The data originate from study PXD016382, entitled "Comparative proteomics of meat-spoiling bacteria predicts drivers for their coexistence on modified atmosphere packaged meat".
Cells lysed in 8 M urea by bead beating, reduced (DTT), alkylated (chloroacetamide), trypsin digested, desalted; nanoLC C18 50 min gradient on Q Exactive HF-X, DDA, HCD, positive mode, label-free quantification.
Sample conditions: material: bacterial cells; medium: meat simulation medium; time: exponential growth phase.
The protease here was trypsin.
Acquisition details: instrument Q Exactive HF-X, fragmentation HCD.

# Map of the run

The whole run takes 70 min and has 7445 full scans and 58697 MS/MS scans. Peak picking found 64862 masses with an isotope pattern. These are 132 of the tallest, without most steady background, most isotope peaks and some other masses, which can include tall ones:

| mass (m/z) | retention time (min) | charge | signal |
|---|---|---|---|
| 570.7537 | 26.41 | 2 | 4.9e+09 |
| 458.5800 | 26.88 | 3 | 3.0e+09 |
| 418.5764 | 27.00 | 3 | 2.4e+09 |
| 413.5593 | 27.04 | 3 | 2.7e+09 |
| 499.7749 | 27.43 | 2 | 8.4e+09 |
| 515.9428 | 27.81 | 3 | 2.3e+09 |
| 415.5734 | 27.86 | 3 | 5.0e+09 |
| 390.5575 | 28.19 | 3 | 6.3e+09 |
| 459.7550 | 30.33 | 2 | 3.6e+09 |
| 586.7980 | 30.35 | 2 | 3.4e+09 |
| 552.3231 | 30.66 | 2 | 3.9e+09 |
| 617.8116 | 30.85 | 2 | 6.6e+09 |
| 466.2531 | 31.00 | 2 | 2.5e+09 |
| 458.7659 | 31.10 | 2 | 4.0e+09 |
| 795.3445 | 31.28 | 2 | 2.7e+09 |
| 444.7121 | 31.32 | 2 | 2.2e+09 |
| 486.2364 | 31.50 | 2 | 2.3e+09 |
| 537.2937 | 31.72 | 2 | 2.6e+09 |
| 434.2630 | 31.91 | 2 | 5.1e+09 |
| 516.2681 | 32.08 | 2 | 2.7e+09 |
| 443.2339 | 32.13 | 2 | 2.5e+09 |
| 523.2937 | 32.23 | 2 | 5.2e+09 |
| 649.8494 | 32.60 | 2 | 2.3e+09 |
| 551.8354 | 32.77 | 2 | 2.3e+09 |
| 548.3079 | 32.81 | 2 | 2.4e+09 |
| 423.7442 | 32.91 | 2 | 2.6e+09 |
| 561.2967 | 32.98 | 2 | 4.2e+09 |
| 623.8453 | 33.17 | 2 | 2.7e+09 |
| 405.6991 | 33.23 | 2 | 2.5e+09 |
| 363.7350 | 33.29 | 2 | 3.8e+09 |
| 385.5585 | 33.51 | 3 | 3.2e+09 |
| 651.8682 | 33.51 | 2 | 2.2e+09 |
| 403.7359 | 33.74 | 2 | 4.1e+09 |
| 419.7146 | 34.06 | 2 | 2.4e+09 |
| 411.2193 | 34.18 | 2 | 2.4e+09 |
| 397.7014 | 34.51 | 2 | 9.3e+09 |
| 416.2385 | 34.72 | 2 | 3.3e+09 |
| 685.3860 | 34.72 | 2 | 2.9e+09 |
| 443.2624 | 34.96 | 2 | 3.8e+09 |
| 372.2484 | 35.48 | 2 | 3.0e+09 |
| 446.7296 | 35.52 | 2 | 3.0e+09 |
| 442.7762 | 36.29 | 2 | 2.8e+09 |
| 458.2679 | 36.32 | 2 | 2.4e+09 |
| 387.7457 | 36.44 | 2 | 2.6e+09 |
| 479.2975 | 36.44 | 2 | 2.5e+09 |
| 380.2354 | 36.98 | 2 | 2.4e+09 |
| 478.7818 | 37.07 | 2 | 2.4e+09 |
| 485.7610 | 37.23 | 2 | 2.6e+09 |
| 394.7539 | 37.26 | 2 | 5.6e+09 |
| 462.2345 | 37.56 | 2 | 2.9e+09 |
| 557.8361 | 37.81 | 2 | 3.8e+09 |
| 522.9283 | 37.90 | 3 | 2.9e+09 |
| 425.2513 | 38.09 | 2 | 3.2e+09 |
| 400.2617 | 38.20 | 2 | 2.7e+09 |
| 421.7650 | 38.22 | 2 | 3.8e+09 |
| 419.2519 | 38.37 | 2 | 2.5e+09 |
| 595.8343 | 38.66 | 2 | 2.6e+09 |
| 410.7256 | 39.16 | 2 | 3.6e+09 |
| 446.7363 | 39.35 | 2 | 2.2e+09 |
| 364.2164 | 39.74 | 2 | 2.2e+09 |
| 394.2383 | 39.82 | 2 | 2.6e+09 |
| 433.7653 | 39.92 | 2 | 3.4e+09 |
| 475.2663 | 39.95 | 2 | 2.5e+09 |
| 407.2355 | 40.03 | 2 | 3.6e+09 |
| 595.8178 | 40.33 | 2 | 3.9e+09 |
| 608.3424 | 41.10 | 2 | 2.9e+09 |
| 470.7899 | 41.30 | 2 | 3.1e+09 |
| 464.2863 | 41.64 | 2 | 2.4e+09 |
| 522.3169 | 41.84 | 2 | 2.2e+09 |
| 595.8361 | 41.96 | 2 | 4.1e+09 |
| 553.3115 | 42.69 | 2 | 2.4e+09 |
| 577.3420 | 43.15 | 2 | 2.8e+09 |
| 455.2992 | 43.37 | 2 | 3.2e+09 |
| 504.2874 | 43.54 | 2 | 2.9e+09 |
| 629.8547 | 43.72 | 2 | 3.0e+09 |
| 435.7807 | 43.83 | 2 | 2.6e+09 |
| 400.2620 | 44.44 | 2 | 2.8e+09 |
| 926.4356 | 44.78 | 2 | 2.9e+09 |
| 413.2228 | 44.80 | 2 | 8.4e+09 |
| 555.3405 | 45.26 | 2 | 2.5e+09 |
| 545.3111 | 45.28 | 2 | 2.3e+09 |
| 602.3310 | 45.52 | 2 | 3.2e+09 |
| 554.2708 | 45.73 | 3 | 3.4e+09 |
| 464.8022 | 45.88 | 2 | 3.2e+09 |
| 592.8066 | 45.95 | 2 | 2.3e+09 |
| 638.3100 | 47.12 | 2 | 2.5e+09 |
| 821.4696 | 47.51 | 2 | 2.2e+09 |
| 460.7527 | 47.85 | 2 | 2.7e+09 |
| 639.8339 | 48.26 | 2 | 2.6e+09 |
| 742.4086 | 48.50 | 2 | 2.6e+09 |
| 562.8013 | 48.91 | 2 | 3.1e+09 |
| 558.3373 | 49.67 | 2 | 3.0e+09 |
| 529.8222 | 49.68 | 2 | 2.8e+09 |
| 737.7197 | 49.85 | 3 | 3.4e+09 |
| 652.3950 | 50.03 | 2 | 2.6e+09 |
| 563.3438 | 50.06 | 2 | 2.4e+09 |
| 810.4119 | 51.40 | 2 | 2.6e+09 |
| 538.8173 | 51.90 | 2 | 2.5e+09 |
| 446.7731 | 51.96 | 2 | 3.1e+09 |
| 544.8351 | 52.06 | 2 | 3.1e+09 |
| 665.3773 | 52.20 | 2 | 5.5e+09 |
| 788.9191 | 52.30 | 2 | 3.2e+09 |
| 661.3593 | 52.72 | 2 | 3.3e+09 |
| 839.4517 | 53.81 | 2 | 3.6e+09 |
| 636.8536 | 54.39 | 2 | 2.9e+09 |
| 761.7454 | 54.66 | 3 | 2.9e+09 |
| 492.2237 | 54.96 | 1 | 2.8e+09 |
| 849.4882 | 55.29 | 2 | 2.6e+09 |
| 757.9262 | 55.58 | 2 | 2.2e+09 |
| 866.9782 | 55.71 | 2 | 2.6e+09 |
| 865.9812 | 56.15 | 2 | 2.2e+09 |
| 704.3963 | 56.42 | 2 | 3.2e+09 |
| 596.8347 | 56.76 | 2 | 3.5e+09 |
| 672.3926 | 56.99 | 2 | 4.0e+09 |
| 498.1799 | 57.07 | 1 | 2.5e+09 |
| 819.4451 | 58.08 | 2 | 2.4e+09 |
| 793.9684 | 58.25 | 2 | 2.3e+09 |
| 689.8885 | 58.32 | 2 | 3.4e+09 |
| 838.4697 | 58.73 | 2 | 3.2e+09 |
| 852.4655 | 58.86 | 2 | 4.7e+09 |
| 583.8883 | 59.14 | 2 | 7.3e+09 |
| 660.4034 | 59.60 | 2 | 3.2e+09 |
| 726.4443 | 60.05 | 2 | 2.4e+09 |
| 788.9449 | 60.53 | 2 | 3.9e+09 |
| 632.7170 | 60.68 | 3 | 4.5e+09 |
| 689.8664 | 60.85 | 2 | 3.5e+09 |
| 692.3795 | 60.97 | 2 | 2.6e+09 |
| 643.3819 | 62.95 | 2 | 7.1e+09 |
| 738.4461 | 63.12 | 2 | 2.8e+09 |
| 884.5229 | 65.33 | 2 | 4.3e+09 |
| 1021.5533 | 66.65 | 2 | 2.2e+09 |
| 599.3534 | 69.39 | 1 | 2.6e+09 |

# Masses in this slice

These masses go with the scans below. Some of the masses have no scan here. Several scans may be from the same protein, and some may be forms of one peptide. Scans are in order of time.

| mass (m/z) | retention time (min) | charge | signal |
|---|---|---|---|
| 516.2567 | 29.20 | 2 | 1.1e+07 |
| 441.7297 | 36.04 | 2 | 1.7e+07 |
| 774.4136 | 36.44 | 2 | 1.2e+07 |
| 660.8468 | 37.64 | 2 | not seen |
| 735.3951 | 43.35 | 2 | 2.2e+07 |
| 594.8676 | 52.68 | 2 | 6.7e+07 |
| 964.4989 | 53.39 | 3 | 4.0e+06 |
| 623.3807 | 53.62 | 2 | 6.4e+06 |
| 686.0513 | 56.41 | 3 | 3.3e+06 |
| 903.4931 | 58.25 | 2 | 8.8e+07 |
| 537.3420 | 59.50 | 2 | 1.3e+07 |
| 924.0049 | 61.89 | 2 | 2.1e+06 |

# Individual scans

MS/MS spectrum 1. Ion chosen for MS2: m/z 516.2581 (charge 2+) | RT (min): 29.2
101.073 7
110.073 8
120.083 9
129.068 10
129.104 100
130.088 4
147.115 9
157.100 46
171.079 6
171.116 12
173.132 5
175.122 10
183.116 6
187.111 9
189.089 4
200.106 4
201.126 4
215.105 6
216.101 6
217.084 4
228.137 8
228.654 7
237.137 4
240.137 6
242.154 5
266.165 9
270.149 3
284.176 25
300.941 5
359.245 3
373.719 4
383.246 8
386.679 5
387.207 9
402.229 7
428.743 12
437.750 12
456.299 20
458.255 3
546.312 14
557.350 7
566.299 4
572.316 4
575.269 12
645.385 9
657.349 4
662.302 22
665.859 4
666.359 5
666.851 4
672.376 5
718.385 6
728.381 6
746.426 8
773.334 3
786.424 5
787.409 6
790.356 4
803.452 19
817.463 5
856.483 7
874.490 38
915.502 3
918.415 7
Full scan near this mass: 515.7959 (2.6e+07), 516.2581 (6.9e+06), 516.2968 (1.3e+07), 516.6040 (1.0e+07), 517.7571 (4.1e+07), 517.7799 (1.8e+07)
Fragment ions: [(175.122, "y_1"), (387.207, "y_3"), (575.269, "y_5"), (662.302, "y_6"), (790.356, "y_7"), (918.415, "y_9"), (171.116, "b_2"), (242.154, "b_3"), (773.334, "y_7-17"), (386.679, "y_7-18^2"), (101.073, "imm Q")]
Interpretation: LGAQSGMPDR - probable, 90%
Source protein: Ribokinase (rbsK, A0A1D2K6W5)
Probable second peptide in the scan: GVAGTVYVHK (2+), giving y_1 147.115, b_2 157.100, b_3 228.137, y_2 284.176, y_3 383.246, y_4 546.312, y_5 645.385, y_6 746.426, y_7 803.452, y_8 874.490

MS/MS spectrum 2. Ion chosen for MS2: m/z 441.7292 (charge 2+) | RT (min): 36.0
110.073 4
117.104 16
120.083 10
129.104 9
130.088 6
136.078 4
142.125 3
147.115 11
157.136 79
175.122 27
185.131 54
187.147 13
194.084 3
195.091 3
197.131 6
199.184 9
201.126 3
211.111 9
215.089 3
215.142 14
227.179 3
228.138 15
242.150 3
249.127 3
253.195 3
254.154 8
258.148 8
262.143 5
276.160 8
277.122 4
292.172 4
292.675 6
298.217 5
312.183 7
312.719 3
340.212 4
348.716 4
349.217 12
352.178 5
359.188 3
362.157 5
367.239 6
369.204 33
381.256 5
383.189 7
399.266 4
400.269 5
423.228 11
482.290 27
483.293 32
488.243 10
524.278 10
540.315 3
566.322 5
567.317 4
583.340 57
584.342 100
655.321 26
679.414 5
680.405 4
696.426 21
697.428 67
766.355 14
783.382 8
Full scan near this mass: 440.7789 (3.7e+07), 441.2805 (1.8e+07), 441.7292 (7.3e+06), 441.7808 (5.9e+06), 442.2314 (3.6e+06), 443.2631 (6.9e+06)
Fragment ions: [(147.115, "y_1"), (276.160, "y_2"), (423.228, "y_3"), (524.278, "y_4"), (655.321, "y_5"), (783.382, "y_6"), (228.138, "b_2"), (129.104, "y_1-18"), (130.088, "y_1-17"), (258.148, "y_2-18"), (766.355, "y_6-17"), (383.189, "y_6-18^2"), (211.111, "b_2-17"), (120.083, "imm F")]
Interpretation: VQMTFEK - confident, 99%
Source protein: NUDIX domain-containing protein (CNY62_11455, A0A1D2KHC3)
Probable second peptide in the scan: ALITIGHR (2+), giving y_1 175.122, b_2 185.131, b_3 298.217, y_2 312.183, y_3 369.204, b_4 399.266, y_4 482.290, y_5 583.340, y_6 696.426

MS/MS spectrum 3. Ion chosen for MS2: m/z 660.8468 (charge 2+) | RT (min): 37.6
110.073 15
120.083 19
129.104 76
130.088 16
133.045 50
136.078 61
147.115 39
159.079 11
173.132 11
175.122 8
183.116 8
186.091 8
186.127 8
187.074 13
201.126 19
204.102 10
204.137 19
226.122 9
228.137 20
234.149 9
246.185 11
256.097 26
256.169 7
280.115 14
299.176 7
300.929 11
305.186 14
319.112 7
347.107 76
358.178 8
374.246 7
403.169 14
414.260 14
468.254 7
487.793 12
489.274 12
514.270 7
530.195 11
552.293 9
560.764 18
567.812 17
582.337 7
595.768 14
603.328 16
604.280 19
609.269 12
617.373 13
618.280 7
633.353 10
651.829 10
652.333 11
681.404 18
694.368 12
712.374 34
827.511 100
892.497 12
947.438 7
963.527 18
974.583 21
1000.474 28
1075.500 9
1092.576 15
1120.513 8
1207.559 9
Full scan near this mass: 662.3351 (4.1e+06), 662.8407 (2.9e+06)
Fragment ions: [(147.115, "y_1"), (246.185, "y_2"), (374.246, "y_3"), (489.274, "y_4"), (617.373, "y_5"), (827.511, "y_7"), (414.260, "y_7^2"), (974.583, "y_8"), (487.793, "y_8^2"), (567.812, "y_9^2"), (603.328, "y_10^2"), (187.074, "b_2"), (347.107, "b_3"), (947.438, "b_8"), (1075.500, "b_9"), (129.104, "y_1-18"), (130.088, "y_1-17"), (159.079, "a_2"), (319.112, "a_3"), (652.333, "precursor-17^2"), (582.337, "int(PIKDQ)"), (681.404, "int(PIKDQV)"), (120.083, "imm F"), (133.045, "imm C(cam)")]
Interpretation: DAC(cam)FPIKDQVK - confident, 99%
Source protein: Putative NAD-disulfide oxidoreductase (BTBSAS_220014, A0A2X0S4Y5)

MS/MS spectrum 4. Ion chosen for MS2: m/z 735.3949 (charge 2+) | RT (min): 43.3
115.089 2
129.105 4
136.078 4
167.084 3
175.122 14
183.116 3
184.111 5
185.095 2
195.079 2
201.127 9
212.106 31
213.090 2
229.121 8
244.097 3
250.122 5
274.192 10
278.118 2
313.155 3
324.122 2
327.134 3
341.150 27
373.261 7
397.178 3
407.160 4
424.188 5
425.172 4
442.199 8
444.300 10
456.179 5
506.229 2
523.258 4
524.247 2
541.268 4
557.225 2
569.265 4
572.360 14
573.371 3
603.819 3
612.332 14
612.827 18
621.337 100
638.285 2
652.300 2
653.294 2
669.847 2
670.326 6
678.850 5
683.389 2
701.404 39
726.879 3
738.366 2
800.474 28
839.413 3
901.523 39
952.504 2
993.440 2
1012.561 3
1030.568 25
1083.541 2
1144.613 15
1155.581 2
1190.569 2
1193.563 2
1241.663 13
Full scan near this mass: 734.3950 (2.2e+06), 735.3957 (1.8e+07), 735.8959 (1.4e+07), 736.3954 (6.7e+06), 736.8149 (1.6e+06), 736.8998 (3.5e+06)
Fragment ions: [(175.122, "y_1"), (274.192, "y_2"), (373.261, "y_3"), (444.300, "y_4"), (572.360, "y_5"), (701.404, "y_6"), (800.474, "y_7"), (901.523, "y_8"), (1030.568, "y_9"), (1144.613, "y_10"), (1241.663, "y_11"), (621.337, "y_11^2"), (678.850, "y_12^2"), (229.121, "b_2"), (569.265, "b_5"), (683.389, "y_6-18"), (1012.561, "y_9-18"), (612.332, "y_11-18^2"), (612.827, "y_11-17^2"), (669.847, "y_12-18^2"), (652.300, "b_6-18"), (653.294, "b_6-17"), (201.127, "a_2"), (541.268, "a_5"), (726.879, "precursor-17^2"), (184.111, "int(PN-28)"), (185.095, "int(DP-28)"), (212.106, "int(PN)"), (213.090, "int(DP)"), (244.097, "int(NE)"), (327.134, "int(DPN)"), (341.150, "int(PNE)"), (442.199, "int(PNET)"), (456.179, "int(DPNE)")]
Interpretation: IDPNETVEQAVVR - confident, 99%
Source protein: NUDIX domain-containing protein (CNY62_11455, A0A1D2KHC3)

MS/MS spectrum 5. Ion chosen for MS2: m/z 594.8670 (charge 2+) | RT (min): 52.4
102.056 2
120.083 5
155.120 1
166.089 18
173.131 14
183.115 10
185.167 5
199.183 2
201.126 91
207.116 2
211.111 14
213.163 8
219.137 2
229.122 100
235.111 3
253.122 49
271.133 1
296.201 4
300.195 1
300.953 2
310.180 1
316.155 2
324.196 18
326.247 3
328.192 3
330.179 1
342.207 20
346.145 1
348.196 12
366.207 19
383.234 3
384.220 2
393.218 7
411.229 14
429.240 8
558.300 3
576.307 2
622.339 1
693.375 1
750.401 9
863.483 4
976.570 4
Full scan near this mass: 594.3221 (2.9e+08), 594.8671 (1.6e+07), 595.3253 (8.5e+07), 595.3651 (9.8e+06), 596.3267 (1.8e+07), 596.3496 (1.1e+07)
Fragment ions: [(622.339, "y_6"), (693.375, "y_7"), (750.401, "y_8"), (863.483, "y_9"), (976.570, "y_10"), (213.163, "b_2"), (326.247, "b_3"), (185.167, "a_2")]
Interpretation: IVILGAGYGGLR - probable, 90%
Source protein: Putative NAD-disulfide oxidoreductase (BTBSAS_220014, A0A2X0S4Y5)

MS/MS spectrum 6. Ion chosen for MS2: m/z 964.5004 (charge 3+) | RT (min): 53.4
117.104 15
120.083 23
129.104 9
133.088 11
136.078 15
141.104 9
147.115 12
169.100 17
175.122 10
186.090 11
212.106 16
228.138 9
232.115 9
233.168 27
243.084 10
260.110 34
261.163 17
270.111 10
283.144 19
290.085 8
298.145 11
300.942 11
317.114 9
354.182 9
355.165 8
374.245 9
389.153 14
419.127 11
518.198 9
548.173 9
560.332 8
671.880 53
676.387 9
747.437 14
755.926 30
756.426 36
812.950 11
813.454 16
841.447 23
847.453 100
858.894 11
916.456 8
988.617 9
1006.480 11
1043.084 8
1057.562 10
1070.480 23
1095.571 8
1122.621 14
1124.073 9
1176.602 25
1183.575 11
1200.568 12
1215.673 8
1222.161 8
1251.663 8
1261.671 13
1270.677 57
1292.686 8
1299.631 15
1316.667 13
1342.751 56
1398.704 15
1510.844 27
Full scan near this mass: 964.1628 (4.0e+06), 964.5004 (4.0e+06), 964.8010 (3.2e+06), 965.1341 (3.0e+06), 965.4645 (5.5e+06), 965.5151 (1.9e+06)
Fragment ions: [(175.122, "y_1"), (747.437, "y_6"), (1342.751, "y_12"), (671.880, "y_12^2"), (1510.844, "y_14"), (755.926, "y_14^2"), (812.950, "y_15^2"), (1043.084, "y_19^2"), (260.110, "b_2"), (389.153, "b_3"), (518.198, "b_4"), (232.115, "a_2"), (283.144, "int(NPA)"), (355.165, "int(PAAD)"), (419.127, "int(C(cam)EE)"), (548.173, "int(C(cam)EEE)"), (120.083, "imm F"), (756.426, "y_14^2 iso1"), (813.454, "y_15^2 iso1")]
Interpretation: VC(cam)EEEGTSFLLNPAPAADIQTETLKR at M+2 - probable, 85%
Source protein: Ribokinase (rbsK, A0A1D2K6W5)

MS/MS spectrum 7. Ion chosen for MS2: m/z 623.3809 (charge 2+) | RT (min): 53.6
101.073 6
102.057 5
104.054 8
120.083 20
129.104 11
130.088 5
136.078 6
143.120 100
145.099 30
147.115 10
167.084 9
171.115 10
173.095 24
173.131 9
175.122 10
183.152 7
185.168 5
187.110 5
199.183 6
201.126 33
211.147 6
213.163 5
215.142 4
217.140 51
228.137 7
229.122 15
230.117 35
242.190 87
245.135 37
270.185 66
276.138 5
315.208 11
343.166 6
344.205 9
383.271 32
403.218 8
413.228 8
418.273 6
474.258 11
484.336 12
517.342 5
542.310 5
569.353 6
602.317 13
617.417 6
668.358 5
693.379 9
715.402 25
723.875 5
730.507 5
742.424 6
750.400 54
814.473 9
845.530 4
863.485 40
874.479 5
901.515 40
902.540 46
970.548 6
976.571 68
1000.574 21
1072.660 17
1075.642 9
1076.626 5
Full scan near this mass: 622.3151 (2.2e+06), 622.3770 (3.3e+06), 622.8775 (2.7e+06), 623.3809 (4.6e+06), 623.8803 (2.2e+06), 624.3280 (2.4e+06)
Compared with scan 5, the neutral mass is about 57.03 Da heavier. Recurring here: scan 5's y_7, y_8, y_9 and y_10. Shifted by that mass: scan 5's b_2 to 270.185, b_3 to 383.271.
Fragment ions: [(175.122, "y_1"), (693.379, "y_7"), (750.400, "y_8"), (863.485, "y_9"), (976.571, "y_10"), (1075.642, "y_11"), (171.115, "b_1"), (270.185, "b_2"), (383.271, "b_3"), (143.120, "a_1"), (242.190, "a_2"), (185.168, "int(VI-28)"), (213.163, "int(VI)"), (228.137, "int(GGL)"), (136.078, "imm Y")]
Interpretation: (cam)-IVILGAGYGGLR - probable, 85%
Source protein: Putative NAD-disulfide oxidoreductase (BTBSAS_220014, A0A2X0S4Y5)

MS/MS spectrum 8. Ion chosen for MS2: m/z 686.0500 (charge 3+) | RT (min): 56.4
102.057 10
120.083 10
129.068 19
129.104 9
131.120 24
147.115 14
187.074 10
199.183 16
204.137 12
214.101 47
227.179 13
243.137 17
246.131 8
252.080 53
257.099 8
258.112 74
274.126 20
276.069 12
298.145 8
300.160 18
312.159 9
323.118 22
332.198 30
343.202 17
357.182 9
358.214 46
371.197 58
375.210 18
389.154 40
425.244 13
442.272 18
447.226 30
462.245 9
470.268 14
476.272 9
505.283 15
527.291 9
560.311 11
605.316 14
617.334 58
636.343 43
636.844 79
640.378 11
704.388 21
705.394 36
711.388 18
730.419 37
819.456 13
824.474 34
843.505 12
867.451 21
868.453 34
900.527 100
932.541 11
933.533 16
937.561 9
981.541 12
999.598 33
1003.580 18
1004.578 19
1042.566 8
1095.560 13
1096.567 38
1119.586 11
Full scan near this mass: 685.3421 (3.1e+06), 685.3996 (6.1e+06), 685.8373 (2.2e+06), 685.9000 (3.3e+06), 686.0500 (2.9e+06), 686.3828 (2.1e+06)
Fragment ions: [(147.115, "y_1"), (204.137, "y_2"), (358.214, "y_4"), (505.283, "y_5"), (1119.586, "y_11"), (711.388, "b_7"), (824.474, "b_8"), (937.561, "b_9"), (129.104, "y_1-18"), (102.057, "imm E"), (120.083, "imm F")]
Interpretation: RPVAGETIIGEDLSLFPGGK - probable, 90%
Source protein: Ribokinase (rbsK, A0A1D2K6W5)

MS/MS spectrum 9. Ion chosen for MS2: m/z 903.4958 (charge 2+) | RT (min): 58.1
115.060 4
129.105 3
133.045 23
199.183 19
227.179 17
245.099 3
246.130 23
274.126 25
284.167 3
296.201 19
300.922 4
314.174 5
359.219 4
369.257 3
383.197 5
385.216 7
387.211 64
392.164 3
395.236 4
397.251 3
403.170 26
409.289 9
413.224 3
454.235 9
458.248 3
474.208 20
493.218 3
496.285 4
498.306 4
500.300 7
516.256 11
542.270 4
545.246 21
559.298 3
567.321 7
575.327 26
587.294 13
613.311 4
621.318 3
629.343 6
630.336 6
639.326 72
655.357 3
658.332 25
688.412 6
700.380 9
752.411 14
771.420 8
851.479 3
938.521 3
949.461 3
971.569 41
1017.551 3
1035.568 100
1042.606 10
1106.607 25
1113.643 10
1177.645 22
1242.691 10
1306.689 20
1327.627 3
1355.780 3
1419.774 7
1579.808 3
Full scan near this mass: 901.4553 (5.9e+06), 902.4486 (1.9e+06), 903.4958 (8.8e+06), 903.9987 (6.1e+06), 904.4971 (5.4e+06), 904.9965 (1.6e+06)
Fragment ions: [(395.236, "y_3"), (542.270, "y_4"), (639.326, "y_5"), (752.411, "y_6"), (851.479, "y_7"), (938.521, "y_8"), (1035.568, "y_9"), (1106.607, "y_10"), (1177.645, "y_11"), (1306.689, "y_12"), (1419.774, "y_13"), (1579.808, "y_14"), (227.179, "b_2"), (387.211, "b_3"), (500.300, "b_4"), (629.343, "b_5"), (700.380, "b_6"), (771.420, "b_7"), (129.105, "y_1-18"), (575.327, "y_5-64"), (621.318, "y_5-18"), (688.412, "y_6-64"), (971.569, "y_9-64"), (1017.551, "y_9-18"), (1042.606, "y_10-64"), (1113.643, "y_11-64"), (1242.691, "y_12-64"), (1355.780, "y_13-64"), (199.183, "a_2"), (359.219, "a_3"), (245.099, "int(PM(ox))"), (246.130, "int(IC(cam)-28)"), (274.126, "int(IC(cam))"), (284.167, "int(PSV)"), (314.174, "int(IEA)"), (385.216, "int(IEAA)"), (397.251, "int(PSVL)"), (403.170, "int(C(cam)IE)"), (474.208, "int(C(cam)IEA)"), (493.218, "int(PM(ox)FT)"), (516.256, "int(IC(cam)IE)"), (133.045, "imm C(cam)")]
Interpretation: IIC(cam)IEAAPSVLPM(ox)FTK - confident, 99%
Source protein: Putative NAD-disulfide oxidoreductase (BTBSAS_220014, A0A2X0S4Y5)

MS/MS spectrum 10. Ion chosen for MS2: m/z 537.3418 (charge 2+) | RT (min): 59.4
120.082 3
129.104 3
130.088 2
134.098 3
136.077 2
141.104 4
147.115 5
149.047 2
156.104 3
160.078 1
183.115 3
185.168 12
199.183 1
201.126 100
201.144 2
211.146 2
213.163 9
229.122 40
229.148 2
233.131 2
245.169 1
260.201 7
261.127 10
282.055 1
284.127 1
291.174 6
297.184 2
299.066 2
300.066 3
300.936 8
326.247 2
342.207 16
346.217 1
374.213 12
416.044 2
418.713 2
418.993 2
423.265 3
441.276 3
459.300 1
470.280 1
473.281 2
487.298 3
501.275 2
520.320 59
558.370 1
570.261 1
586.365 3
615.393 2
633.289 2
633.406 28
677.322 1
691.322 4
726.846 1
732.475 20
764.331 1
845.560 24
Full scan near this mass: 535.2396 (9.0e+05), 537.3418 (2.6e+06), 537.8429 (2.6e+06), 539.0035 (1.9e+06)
Fragment ions: [(147.115, "y_1"), (260.201, "y_2"), (423.265, "y_3"), (520.320, "y_4"), (633.406, "y_5"), (732.475, "y_6"), (845.560, "y_7"), (229.122, "b_2"), (342.207, "b_3"), (441.276, "b_4"), (129.104, "y_1-18"), (130.088, "y_1-17"), (201.126, "a_2"), (185.168, "int(LV-28)"), (211.146, "int(IP)"), (213.163, "int(LV)"), (233.131, "int(PY-28)"), (261.127, "int(PY)"), (326.247, "int(ILV)"), (374.213, "int(IPY)"), (473.281, "int(VIPY)"), (487.298, "int(IPYI)"), (136.077, "imm Y")]
Interpretation: DILVIPYIK - confident, 99%
Source protein: NUDIX domain-containing protein (CNY62_11455, A0A1D2KHC3)

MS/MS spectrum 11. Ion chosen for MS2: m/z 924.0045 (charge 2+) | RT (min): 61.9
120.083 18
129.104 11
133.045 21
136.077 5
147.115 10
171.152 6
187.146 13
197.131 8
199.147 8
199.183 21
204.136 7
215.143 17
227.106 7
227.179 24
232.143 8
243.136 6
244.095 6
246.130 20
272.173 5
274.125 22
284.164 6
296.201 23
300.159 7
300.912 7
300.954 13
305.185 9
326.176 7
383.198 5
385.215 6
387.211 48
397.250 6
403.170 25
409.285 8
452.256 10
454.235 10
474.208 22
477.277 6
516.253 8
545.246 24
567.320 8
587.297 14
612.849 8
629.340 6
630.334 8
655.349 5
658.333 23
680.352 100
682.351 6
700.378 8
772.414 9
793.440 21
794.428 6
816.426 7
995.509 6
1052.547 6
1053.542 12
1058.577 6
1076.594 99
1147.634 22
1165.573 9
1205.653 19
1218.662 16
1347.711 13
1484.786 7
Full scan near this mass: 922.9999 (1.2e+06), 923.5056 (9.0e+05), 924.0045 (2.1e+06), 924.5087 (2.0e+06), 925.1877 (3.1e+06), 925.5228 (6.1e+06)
Fragment ions: none made
Interpretation: unidentified

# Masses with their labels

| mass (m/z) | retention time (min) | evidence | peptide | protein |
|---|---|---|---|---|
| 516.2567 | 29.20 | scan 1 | LGAQSGMPDR | rbsK |
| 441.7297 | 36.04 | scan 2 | VQMTFEK | NUDIX domain-containing protein (A0A1D2KHC3) |
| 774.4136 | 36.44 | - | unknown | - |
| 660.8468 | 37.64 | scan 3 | DAC(cam)FPIKDQVK | Putative NAD-disulfide oxidoreductase (A0A2X0S4Y5) |
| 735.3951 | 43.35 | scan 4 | IDPNETVEQAVVR | NUDIX domain-containing protein (A0A1D2KHC3) |
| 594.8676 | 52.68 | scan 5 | IVILGAGYGGLR | Putative NAD-disulfide oxidoreductase (A0A2X0S4Y5) |
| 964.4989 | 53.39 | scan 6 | VC(cam)EEEGTSFLLNPAPAADIQTETLKR at M+2 | rbsK |
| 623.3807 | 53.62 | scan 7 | (cam)-IVILGAGYGGLR | Putative NAD-disulfide oxidoreductase (A0A2X0S4Y5) |
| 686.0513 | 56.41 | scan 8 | RPVAGETIIGEDLSLFPGGK | rbsK |
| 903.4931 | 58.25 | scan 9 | IIC(cam)IEAAPSVLPM(ox)FTK | Putative NAD-disulfide oxidoreductase (A0A2X0S4Y5) |
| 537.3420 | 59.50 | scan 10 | DILVIPYIK | NUDIX domain-containing protein (A0A1D2KHC3) |
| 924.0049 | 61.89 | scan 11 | unknown | - |

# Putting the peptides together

- Scans 1, 6 and 8: 3 peptides of Ribokinase (rbsK, A0A1D2K6W5). These scans cover residues 21-40, 151-176 and 275-284 of its 293 residues.
- Scans 2, 4 and 10: 3 peptides of NUDIX domain-containing protein (CNY62_11455, A0A1D2KHC3). These scans cover residues 12-18, 27-35 and 56-68 of its 164 residues.
- Scans 3, 5, 7 and 9: 3 peptides of Putative NAD-disulfide oxidoreductase (BTBSAS_220014, A0A2X0S4Y5). These scans cover residues 6-17, 58-68 and 191-206 of its 400 residues.